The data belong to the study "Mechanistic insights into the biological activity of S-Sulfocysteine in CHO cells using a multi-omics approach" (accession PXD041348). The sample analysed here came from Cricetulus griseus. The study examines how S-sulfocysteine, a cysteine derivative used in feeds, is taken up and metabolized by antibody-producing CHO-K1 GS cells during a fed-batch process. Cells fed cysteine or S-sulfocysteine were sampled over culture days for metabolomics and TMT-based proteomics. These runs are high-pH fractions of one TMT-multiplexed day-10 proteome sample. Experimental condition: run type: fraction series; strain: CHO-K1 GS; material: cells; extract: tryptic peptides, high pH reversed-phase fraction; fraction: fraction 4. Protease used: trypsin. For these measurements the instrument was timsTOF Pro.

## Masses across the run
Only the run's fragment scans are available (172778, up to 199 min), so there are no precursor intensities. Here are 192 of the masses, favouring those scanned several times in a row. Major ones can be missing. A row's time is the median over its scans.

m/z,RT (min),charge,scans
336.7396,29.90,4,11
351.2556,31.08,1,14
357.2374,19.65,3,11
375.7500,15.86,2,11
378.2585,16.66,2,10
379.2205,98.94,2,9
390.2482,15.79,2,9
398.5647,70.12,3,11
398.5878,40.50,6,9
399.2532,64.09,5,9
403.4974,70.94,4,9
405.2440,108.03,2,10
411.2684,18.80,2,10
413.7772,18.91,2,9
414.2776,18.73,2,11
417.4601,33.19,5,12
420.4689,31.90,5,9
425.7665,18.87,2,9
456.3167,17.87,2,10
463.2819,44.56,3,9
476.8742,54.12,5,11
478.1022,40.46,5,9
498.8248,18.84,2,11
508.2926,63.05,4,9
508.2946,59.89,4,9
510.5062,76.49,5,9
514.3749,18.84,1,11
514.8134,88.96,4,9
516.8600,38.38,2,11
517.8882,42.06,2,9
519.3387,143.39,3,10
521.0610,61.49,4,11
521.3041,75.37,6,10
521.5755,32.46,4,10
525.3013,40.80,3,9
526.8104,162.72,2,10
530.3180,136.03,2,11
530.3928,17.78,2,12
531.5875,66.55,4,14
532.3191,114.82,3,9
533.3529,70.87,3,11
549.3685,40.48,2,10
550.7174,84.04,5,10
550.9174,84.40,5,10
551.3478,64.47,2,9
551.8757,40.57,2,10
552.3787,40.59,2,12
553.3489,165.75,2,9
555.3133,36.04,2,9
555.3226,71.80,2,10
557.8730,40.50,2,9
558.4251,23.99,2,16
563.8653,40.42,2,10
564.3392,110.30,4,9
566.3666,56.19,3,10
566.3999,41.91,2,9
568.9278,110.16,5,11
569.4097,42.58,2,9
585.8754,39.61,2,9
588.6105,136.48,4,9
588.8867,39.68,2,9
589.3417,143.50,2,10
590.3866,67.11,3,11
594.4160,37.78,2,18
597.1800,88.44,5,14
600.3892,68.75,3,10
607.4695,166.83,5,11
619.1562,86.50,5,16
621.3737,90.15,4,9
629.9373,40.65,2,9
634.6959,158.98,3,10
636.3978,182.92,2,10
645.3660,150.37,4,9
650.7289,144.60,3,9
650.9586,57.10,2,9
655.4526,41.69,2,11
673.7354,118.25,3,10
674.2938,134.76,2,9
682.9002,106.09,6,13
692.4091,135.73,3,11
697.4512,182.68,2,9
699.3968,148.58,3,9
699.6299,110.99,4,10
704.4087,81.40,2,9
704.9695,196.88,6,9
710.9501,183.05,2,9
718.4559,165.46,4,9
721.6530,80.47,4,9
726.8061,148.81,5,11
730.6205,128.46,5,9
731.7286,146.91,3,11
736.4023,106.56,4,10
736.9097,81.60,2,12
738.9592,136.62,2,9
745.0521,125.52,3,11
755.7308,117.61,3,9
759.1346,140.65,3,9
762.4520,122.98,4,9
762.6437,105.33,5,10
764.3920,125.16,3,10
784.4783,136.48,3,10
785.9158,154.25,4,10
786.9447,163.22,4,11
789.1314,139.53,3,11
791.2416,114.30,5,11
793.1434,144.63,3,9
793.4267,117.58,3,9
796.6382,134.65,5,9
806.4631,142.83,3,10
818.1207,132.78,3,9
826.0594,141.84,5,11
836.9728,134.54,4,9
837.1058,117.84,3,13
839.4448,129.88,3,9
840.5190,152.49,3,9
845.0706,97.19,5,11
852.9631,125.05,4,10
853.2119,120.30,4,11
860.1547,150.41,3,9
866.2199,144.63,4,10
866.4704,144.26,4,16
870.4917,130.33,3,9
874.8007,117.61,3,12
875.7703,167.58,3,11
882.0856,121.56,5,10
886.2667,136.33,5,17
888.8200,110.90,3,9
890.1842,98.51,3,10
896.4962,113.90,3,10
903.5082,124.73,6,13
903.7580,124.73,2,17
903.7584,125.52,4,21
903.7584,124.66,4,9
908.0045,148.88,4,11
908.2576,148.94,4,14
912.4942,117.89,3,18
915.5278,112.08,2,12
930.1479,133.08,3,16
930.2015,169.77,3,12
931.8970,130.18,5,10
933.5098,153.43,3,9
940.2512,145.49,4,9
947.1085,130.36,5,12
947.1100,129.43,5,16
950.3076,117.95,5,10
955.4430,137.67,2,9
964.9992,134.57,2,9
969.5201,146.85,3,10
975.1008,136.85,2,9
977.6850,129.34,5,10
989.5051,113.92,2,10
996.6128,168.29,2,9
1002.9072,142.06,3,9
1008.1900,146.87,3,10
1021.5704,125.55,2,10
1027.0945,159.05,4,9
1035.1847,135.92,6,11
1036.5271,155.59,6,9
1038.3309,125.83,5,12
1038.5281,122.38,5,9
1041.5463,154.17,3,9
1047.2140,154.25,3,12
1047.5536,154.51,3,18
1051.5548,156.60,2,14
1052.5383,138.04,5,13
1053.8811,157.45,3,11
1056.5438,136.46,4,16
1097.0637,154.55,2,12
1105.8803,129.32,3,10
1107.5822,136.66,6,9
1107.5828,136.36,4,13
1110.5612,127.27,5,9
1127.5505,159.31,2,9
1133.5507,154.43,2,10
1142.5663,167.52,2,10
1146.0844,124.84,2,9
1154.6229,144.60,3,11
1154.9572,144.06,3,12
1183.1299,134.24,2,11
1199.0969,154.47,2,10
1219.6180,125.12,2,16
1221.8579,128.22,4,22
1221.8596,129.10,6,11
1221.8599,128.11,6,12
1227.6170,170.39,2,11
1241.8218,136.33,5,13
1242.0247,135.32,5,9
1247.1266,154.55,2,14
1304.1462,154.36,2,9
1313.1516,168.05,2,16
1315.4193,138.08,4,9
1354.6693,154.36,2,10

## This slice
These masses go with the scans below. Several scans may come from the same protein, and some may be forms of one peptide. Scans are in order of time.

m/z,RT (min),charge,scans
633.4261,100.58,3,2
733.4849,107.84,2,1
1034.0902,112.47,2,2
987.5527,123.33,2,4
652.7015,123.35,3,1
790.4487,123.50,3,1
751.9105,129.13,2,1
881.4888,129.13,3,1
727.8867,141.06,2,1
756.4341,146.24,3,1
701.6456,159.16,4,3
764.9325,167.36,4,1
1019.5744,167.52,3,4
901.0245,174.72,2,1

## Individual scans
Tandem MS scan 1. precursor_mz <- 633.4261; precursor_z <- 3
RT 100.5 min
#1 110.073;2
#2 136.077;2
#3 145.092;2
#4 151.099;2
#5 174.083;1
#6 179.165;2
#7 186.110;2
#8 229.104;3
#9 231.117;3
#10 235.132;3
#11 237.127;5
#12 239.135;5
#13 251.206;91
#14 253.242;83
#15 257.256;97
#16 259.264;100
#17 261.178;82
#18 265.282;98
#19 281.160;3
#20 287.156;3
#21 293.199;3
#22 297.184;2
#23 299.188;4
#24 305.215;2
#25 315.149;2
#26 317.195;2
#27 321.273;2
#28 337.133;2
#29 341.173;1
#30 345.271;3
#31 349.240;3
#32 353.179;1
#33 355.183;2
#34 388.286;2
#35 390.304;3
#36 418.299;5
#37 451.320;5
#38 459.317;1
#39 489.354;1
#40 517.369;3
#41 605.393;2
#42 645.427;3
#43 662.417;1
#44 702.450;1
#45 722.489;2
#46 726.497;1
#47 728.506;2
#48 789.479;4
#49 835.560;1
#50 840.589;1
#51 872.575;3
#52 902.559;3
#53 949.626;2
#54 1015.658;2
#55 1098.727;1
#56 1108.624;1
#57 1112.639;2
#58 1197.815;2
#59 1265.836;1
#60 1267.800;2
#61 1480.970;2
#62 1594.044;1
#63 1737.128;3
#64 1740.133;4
Explained peaks: y1 = 451.32, y8 = 1480.97, b1 = 418.30, b2 = 517.37, b3 = 645.43, b4 = 702.45, b5 = 789.48, b6 = 902.56, b7 = 1015.66, a1 = 390.30, tag ion = 305.22
Possible identities:
1. (+304.21)-LVQGSILK(+304.21)K(+304.21) (prob. 90%)
Protein: Proliferating cell nuclear antigen (PCNA, P57761)

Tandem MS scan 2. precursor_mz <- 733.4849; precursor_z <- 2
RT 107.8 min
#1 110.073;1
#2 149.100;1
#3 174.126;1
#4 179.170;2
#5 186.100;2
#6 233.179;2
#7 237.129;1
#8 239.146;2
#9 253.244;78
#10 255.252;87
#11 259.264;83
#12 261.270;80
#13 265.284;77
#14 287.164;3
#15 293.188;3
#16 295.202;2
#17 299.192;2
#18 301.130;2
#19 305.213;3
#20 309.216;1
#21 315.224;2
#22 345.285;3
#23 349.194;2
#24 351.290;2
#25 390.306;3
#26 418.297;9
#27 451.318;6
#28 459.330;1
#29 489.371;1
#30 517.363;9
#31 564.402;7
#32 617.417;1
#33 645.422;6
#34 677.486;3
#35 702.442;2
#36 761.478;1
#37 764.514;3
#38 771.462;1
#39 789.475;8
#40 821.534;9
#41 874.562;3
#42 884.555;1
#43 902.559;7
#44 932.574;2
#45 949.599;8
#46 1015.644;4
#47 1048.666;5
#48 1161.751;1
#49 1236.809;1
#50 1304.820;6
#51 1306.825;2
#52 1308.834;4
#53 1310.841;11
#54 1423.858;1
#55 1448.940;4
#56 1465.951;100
Against scan 1, the neutral mass is about 432.30 Da lighter. Shared peaks include scan 1's b1, b2, b3, b4, b5, b6, b7 and y1. Shifted by that mass: scan 1's y8 to 1048.67 (y7 here).
Explained peaks: y1 = 451.32, y2 = 564.40, y3 = 677.49, y4 = 764.51, y5 = 821.53, y6 = 949.60, y7 = 1048.67, b1 = 418.30, b2 = 517.36, b3 = 645.42, b4 = 702.44, b5 = 789.48, b6 = 902.56, b7 = 1015.64, y6-NH3 = 932.57, b5-H2O = 771.46, b6-H2O = 884.56, a1 = 390.31, a2 = 489.37, a5 = 761.48, a6 = 874.56, precursor = 1465.95, tag ion = 305.21
Possible identities:
1. (+304.21)-LVQGSILK(+304.21) (prob. 90%)
Protein: Proliferating cell nuclear antigen (PCNA, P57761)

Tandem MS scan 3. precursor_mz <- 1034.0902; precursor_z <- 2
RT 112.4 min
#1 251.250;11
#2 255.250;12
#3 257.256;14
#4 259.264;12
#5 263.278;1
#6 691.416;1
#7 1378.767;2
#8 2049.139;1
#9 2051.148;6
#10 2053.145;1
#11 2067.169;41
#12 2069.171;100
Explained peaks: none
Possible identities: unassigned

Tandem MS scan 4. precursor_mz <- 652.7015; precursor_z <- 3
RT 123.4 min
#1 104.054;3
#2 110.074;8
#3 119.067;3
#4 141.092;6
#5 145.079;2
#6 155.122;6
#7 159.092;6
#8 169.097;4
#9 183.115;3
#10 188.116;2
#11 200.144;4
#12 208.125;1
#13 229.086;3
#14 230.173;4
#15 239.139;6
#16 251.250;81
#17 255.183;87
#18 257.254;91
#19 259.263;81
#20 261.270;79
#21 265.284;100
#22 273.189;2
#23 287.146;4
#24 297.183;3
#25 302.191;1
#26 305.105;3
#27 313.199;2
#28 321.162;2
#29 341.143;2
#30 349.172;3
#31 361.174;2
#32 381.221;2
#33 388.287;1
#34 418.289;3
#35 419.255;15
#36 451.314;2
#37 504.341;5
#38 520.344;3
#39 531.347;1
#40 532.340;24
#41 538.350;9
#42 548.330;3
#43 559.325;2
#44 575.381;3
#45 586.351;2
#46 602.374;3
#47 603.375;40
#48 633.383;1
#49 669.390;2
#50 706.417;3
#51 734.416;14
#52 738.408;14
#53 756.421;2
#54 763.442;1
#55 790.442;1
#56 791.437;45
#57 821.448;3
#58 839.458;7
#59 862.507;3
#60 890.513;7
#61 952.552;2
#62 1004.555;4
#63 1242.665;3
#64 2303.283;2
Explained peaks: y1 = 451.31, y2 = 538.35, y3 = 669.39, y4 = 756.42, y5 = 839.46, b1 = 419.26, b2 = 532.34, b3 = 603.38, b4 = 734.42, b5 = 791.44, b6 = 890.51, b7 = 1004.56, y2-H2O = 520.34, y4-H2O = 738.41, y5-H2O = 821.45, b3-NH3 = 586.35, a2 = 504.34, a3 = 575.38, a4 = 706.42, a5 = 763.44, a6 = 862.51, imm. M = 104.05
Possible identities:
1. (+304.21)-NLAMGVNLT(-18.01)SMSK(+304.21) (prob. 50%)
2. (+304.21)-NLAMGVNLTS(-18.01)MSK(+304.21) (prob. 40%)
The fragments leave the site open.
Protein: Proliferating cell nuclear antigen (PCNA, P57761)

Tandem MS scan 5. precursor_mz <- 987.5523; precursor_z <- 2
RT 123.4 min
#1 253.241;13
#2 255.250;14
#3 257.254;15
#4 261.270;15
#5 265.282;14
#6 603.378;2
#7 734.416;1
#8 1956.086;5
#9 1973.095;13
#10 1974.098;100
Explained peaks: b3 = 603.38, b4 = 734.42, precursor = 1974.10
Possible identities:
1. (+304.21)-NLAMGVNLTSMSK(+304.21) (prob. 60%)
Protein: Proliferating cell nuclear antigen (PCNA, P57761), if the peptide is right

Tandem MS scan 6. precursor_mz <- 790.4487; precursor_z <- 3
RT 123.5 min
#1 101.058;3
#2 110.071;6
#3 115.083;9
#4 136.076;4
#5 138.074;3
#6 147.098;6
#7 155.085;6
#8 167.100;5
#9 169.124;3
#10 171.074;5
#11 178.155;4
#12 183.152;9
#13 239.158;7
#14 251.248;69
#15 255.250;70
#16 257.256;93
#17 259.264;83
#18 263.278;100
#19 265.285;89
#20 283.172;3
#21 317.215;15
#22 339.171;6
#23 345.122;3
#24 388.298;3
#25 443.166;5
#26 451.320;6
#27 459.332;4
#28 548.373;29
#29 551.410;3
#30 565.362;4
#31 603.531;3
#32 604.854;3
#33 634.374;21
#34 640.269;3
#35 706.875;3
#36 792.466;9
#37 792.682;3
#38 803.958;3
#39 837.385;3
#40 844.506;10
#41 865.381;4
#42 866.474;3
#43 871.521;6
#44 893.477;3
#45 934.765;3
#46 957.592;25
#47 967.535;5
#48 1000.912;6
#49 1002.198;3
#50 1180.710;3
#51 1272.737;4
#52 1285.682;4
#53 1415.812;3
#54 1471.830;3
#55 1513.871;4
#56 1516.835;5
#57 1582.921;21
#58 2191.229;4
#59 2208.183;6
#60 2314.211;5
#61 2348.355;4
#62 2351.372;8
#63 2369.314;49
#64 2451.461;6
Explained peaks: y1 = 451.32, y2 = 548.37, y9^2+ = 706.88, b3 = 634.37, b5 = 844.51, b6 = 957.59, imm. H = 110.07
Possible identities:
1. (+304.21)-ESLPILPQGC(+57.02)VWHPK(+304.21) (prob. 90%)
Protein: WD repeat and coiled-coil-containing protein (Wdcp, G3GZP3)

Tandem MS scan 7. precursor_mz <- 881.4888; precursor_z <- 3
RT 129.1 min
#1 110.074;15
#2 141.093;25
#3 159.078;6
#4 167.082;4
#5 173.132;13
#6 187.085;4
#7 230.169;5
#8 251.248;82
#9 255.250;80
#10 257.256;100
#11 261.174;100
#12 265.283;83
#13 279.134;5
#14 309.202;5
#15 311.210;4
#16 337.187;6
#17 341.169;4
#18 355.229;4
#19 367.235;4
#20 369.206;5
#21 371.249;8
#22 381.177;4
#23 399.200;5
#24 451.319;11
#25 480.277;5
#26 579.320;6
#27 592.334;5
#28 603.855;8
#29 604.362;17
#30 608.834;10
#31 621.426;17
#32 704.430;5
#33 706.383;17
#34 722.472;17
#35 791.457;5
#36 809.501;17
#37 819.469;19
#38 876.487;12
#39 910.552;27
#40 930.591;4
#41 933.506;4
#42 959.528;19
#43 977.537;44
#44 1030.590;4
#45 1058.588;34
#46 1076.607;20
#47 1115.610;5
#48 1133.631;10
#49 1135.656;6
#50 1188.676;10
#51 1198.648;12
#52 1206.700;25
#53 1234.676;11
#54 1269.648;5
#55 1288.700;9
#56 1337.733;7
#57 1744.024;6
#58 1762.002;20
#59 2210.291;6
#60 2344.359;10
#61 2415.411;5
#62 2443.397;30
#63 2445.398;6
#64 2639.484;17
Explained peaks: y1 = 451.32, y3 = 621.43, y4 = 722.47, y5 = 809.50, y6 = 910.55, y9 = 1206.70, y9^2+ = 603.86, y10 = 1337.73, b2 = 592.33, b3 = 706.38, b4 = 819.47, b5 = 876.49, b6 = 977.54, b7 = 1076.61, b8 = 1133.63, b9 = 1234.68, y9-H2O = 1188.68, b6-H2O = 959.53, b7-H2O = 1058.59, b8-H2O = 1115.61, b10-NH3 = 1288.70
Possible identities:
1. (+304.21)-WTNLGTVGTAMPAQTSTGLK(+304.21) (prob. 99%)
Protein: Amyloid beta A4 precursor protein-binding family B member 1-interacting protein (Apbb1ip, A0A9J7FN53)

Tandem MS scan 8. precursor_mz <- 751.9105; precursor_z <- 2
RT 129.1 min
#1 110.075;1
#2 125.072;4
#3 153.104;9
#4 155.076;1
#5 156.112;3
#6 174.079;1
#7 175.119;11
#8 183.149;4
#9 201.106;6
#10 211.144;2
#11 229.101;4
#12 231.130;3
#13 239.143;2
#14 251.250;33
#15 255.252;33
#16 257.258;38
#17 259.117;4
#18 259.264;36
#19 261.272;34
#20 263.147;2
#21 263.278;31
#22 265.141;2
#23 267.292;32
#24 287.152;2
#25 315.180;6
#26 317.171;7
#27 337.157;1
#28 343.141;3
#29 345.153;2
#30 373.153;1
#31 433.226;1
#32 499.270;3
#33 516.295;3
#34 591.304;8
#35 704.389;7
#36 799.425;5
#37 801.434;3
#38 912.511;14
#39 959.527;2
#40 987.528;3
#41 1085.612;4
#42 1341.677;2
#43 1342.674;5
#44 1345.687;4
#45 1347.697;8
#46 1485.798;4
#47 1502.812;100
Explained peaks: y1 = 175.12, y4 = 516.30, y6 = 799.43, y7 = 912.51, b3 = 591.30, b4 = 704.39, b5 = 801.43, b6 = 987.53, y4-NH3 = 499.27, a6 = 959.53, precursor = 1502.81
Possible identities:
1. (+304.21)-NGDLPWPMLR (prob. 90%)
Protein: Dihydrofolate reductase (DHFR, Q2MH30)

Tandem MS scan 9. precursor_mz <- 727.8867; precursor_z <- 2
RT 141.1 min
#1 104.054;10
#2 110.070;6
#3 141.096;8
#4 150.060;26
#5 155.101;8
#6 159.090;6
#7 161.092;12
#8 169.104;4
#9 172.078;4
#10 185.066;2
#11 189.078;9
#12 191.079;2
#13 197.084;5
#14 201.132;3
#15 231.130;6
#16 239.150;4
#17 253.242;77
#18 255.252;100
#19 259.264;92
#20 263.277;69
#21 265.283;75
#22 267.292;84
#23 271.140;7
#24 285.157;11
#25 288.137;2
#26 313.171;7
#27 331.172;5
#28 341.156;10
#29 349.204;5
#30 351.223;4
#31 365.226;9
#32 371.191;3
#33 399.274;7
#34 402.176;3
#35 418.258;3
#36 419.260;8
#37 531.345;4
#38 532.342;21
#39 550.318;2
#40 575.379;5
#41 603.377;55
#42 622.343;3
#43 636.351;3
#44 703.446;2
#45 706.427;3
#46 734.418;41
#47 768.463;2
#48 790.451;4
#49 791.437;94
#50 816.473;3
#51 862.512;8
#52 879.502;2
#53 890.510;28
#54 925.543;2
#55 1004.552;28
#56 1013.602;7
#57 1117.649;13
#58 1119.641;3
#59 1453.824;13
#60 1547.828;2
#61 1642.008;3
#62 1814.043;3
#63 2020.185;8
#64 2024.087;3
Explained peaks: y1 = 150.06, b1 = 419.26, b2 = 532.34, b3 = 603.38, b4 = 734.42, b5 = 791.44, b6 = 890.51, b7 = 1004.55, b8 = 1117.65, a3 = 575.38, a4 = 706.43, a6 = 862.51, internal GVN = 271.14, internal MGV = 288.14, imm. M = 104.05
Possible identities:
1. (+304.21)-NLAMGVNLTSM (prob. 99%)
Protein: Proliferating cell nuclear antigen (PCNA, P57761)

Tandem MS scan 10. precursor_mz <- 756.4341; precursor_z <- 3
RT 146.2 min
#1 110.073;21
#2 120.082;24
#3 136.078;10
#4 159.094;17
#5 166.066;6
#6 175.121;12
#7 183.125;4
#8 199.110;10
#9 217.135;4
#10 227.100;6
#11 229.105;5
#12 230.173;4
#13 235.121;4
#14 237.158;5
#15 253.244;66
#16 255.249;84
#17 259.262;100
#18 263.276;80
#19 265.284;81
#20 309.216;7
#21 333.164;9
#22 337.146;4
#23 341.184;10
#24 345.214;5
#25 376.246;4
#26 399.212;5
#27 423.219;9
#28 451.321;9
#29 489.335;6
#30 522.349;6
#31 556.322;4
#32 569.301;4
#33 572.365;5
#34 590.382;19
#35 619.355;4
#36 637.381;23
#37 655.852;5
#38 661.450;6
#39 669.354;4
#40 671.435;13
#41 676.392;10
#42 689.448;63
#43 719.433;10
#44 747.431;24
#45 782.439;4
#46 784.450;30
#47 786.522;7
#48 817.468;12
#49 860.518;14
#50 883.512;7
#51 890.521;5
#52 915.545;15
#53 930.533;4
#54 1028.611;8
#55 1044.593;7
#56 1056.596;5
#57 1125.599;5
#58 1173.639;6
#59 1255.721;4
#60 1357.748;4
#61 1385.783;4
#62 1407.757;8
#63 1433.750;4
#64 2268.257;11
Explained peaks: y1 = 175.12, y6 = 817.47, y8 = 1044.59, y9 = 1173.64, y10^2+ = 655.85, y11 = 1407.76, b5 = 676.39, b6 = 747.43, b7 = 860.52, b11^2+ = 669.35, y4-NH3 = 556.32, b12-NH3 = 1433.75, a6 = 719.43, imm. H = 110.07, imm. F = 120.08, imm. W = 159.09
Possible identities:
1. (+304.21)-GGLSGALPHENLPFWLVR (prob. 90%)
Protein: Lipase maturation factor (Lmf2, A0A8C2MQ27)
Likely also present: (+304.21)-ALTVPELTQQVFDAK(+304.21) [z=3] - y1 = 451.32, b2 = 489.34, b3 = 590.38, y3 = 637.38, b4 = 689.45, y4 = 784.45, b6 = 915.55

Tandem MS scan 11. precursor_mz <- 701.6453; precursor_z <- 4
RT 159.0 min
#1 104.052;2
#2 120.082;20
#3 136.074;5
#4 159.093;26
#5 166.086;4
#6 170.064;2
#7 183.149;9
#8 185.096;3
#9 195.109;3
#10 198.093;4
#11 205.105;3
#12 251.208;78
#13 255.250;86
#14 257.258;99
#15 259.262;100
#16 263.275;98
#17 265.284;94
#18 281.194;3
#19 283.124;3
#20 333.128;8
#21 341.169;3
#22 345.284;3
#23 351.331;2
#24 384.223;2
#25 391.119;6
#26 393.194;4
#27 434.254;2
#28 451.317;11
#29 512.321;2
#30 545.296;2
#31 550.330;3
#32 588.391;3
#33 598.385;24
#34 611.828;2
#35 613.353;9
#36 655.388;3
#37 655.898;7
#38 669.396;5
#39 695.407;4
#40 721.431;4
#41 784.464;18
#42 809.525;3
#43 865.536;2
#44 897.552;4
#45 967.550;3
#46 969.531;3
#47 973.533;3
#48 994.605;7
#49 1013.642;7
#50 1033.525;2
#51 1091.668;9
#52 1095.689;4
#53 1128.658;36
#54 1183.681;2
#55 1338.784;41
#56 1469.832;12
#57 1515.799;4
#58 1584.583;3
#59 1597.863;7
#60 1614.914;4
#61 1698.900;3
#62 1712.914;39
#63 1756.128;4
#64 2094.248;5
Explained peaks: y1 = 451.32, y2 = 598.39, y3 = 784.46, y4 = 897.55, y5 = 994.61, y6 = 1091.67, b1 = 434.25, b3 = 1013.64, b4 = 1128.66, b5^2+ = 613.35, b6 = 1338.78, b7 = 1469.83, b8 = 1597.86, b9 = 1712.91, y3-NH3^2+ = 384.22, internal FK(+304.21)D = 695.41, imm. M = 104.05, imm. F = 120.08, imm. W = 159.09
Possible identities:
1. (+304.21)-EFK(+304.21)DPLMQDPPLWFK(+304.21) (prob. 99%)
Protein: Transmembrane protein 97 (Tmem97, A0A3L7GLR1)

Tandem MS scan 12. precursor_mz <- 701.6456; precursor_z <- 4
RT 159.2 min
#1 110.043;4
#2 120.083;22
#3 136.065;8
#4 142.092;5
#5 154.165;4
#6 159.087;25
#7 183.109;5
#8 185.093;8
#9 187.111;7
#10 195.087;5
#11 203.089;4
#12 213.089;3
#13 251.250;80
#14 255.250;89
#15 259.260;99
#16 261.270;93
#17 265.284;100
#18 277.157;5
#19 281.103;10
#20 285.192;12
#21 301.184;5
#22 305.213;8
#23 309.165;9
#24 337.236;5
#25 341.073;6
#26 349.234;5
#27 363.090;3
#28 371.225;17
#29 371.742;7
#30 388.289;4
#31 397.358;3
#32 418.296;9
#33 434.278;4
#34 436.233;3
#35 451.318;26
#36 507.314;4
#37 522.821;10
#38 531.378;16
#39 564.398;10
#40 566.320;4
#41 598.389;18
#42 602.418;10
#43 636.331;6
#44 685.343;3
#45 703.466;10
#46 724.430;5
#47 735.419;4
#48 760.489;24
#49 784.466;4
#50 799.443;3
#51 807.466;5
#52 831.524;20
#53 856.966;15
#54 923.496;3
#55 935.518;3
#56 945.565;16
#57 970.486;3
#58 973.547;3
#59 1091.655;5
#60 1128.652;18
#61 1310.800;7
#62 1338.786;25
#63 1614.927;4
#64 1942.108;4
The same precursor as scan 11 and at about the same time. The peaks in common include scan 11's b4, b6, y1, y2, y3 and y6.
Explained peaks: y1 = 451.32, y2 = 598.39, y3 = 784.47, y6 = 1091.66, b3^2+ = 507.31, b4 = 1128.65, b6 = 1338.79, b7^2+ = 735.42, b8^2+ = 799.44, b9^2+ = 856.97, a6 = 1310.80, imm. F = 120.08, tag ion = 305.21
Possible identities:
1. (+304.21)-EFK(+304.21)DPLMQDPPLWFK(+304.21) (prob. 90%)
Protein: Transmembrane protein 97 (Tmem97, A0A3L7GLR1)
Likely also present: (+304.21)-ILATGANVILTTGGIDDM(+15.99)C(+57.02)LK(+304.21) [z=4] - b2 = 531.38, b3 = 602.42, b4 = 703.47, y3 = 724.43, b5 = 760.49, b6 = 831.52, b7 = 945.57

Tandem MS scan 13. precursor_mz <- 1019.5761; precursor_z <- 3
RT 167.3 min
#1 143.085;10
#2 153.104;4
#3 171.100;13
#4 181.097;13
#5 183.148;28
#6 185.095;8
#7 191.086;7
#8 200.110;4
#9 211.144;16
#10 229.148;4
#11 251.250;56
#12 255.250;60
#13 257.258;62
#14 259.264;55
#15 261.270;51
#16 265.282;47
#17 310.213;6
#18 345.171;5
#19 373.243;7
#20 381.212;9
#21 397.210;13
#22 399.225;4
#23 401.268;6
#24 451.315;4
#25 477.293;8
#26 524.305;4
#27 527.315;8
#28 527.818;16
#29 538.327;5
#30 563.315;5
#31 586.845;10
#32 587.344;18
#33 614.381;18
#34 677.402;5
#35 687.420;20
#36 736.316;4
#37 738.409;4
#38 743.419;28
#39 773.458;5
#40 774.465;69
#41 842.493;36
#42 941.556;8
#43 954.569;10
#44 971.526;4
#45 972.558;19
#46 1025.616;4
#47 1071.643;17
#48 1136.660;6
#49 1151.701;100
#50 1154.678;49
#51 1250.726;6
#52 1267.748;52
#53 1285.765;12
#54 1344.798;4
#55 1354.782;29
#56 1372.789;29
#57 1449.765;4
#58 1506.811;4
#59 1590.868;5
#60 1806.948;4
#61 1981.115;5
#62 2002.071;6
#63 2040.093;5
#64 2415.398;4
Explained peaks: y1 = 451.32, y2 = 614.38, y3 = 743.42, y4 = 842.49, y5 = 941.56, y6^2+ = 527.82, y7 = 1151.70, b2 = 477.29, b5 = 774.47, b7 = 972.56, b8 = 1071.64, b10 = 1285.77, b11 = 1372.79, b13 = 1590.87, b15 = 1806.95, b7-H2O = 954.57, b9-H2O = 1154.68, b10-H2O = 1267.75, b11-H2O = 1354.78, a11 = 1344.80, internal PL-CO = 183.15, internal PL = 211.14, internal VPL = 310.21, internal TPLS = 399.23
Possible identities:
1. (+304.21)-ATPLSPTVTLSMSTDVPLVVEYK(+304.21) (prob. 99%)
Protein: Proliferating cell nuclear antigen (PCNA, P57761)

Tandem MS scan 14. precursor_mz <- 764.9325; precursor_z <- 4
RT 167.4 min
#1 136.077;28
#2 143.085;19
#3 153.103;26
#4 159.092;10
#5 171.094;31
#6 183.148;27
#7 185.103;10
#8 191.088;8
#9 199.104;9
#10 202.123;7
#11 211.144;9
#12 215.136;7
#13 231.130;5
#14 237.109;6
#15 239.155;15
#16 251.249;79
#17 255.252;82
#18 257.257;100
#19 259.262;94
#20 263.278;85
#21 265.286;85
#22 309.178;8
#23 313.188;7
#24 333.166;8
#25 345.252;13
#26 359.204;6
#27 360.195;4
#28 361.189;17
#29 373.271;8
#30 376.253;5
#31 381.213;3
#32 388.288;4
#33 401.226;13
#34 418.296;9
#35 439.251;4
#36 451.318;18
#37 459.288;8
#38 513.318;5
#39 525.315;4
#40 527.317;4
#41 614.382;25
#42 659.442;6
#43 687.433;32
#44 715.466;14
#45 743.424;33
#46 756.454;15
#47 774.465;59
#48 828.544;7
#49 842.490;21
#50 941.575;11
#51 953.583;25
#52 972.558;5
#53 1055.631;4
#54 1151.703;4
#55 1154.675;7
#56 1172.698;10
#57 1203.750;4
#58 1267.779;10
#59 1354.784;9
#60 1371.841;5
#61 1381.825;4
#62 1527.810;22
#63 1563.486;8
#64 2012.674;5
Same neutral mass as scan 13, at another charge and at about the same time. Shared peaks include that scan's b5, b7, y1, y2, y3, y4, y5 and y7.
Explained peaks: y1 = 451.32, y2 = 614.38, y3 = 743.42, y4 = 842.49, y5 = 941.58, y7 = 1151.70, b1 = 376.25, b4 = 687.43, b5 = 774.47, b7 = 972.56, b9 = 1172.70, b2-H2O = 459.29, b5-H2O = 756.45, b9-H2O = 1154.68, b11-H2O = 1354.78, a4 = 659.44, imm. Y = 136.08
Possible identities:
1. (+304.21)-ATPLSPTVTLSMSTDVPLVVEYK(+304.21) (prob. 99%)
Protein: Proliferating cell nuclear antigen (PCNA, P57761)

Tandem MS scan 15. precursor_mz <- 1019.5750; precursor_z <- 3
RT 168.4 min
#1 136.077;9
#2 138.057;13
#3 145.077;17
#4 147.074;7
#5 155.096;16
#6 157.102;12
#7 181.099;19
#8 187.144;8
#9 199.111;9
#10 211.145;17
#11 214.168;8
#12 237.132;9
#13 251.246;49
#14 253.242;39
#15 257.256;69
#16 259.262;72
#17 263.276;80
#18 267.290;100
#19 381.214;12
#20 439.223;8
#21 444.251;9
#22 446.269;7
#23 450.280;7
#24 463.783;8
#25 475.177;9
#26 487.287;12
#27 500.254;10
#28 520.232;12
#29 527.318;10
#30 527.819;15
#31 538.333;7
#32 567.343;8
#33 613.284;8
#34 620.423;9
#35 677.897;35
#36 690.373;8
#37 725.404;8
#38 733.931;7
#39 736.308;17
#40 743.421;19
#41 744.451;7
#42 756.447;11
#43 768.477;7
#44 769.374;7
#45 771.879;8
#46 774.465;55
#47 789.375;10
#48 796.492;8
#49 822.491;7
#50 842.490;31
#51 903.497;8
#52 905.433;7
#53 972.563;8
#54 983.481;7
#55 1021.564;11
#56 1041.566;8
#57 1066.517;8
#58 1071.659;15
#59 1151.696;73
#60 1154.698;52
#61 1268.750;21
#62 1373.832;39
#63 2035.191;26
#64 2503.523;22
The same neutral mass as scan 14, in a different charge state. The peaks in common include that scan's b5, b7, y3, y4 and y7.
Explained peaks: y3 = 743.42, y4 = 842.49, y6^2+ = 527.82, y7 = 1151.70, b5 = 774.47, b7 = 972.56, y3-H2O = 725.40, y7-H2O^2+ = 567.34, b5-H2O = 756.45, imm. Y = 136.08
Possible identities:
1. (+304.21)-ATPLSPTVTLSMSTDVPLVVEYK(+304.21) (prob. 90%)
Protein: Proliferating cell nuclear antigen (PCNA, P57761)

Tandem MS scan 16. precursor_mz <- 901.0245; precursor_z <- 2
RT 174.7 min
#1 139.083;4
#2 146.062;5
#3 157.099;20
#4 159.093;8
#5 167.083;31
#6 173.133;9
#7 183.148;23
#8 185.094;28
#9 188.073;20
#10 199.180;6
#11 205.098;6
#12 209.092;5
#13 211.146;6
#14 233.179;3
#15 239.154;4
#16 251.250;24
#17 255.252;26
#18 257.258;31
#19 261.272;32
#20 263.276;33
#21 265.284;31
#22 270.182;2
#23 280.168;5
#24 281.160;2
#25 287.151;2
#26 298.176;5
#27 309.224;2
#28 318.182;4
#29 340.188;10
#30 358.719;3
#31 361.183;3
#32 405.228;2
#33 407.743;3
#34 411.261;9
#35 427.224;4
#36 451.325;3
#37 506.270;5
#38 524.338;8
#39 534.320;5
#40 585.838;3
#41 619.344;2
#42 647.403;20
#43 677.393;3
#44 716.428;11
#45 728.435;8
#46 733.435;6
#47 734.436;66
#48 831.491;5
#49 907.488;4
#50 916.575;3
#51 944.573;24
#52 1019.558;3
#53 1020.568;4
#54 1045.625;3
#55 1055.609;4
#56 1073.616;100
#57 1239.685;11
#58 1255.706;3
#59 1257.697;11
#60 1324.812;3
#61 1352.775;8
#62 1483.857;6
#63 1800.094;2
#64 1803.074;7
Explained peaks: y1 = 205.10, y2 = 318.18, y6 = 728.44, b2 = 534.32, b3 = 647.40, b4 = 734.44, b5 = 831.49, b6 = 944.57, b7 = 1073.62, b9 = 1257.70, b11 = 1483.86, b4-H2O = 716.43, b7-H2O = 1055.61, b9-H2O = 1239.69, b10-H2O = 1352.78, a6 = 916.58, a7 = 1045.63, internal LSP-H2O = 280.17, internal LSP = 298.18, internal PLE = 340.19, internal LSPL = 411.26, imm. W = 159.09
Possible identities:
1. (+304.21)-TQLSPLEPSILLW (prob. 99%)
Protein: Lipase maturation factor (Lmf2, A0A8C2MQ27)

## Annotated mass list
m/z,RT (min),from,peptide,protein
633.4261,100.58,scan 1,(+304.21)-LVQGSILK(+304.21)K(+304.21),PCNA
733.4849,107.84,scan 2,(+304.21)-LVQGSILK(+304.21),PCNA
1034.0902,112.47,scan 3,not assigned,-
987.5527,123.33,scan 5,(+304.21)-NLAMGVNLTSMSK(+304.21) (uncertain),"PCNA, if the peptide is right"
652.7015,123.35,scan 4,(+304.21)-NLAMGVNLT(-18.01)SMSK(+304.21) (site uncertain),PCNA
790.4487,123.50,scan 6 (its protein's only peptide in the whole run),(+304.21)-ESLPILPQGC(+57.02)VWHPK(+304.21),Wdcp (rests on one peptide)
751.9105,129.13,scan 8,(+304.21)-NGDLPWPMLR,DHFR
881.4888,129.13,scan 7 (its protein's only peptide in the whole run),(+304.21)-WTNLGTVGTAMPAQTSTGLK(+304.21),Apbb1ip (rests on one peptide)
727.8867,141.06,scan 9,(+304.21)-NLAMGVNLTSM,PCNA
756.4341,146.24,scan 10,(+304.21)-GGLSGALPHENLPFWLVR,Lmf2
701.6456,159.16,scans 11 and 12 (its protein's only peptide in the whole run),(+304.21)-EFK(+304.21)DPLMQDPPLWFK(+304.21),Tmem97 (rests on one peptide)
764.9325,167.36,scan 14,(+304.21)-ATPLSPTVTLSMSTDVPLVVEYK(+304.21),PCNA
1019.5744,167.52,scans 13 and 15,(+304.21)-ATPLSPTVTLSMSTDVPLVVEYK(+304.21),PCNA
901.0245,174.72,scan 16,(+304.21)-TQLSPLEPSILLW,Lmf2

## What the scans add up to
- Scans 1, 2, 4, 9, 13, 14 and 15: 5 peptides of Proliferating cell nuclear antigen (PCNA, P57761). These scans cover residues 6-14, 65-77 and 218-240 of its 261 residues. Scan 5 may belong here too.
- Scans 10 and 16: 2 peptides of Lipase maturation factor (Lmf2, A0A8C2MQ27). These scans cover residues 151-168 and 624-636 of its 699 residues.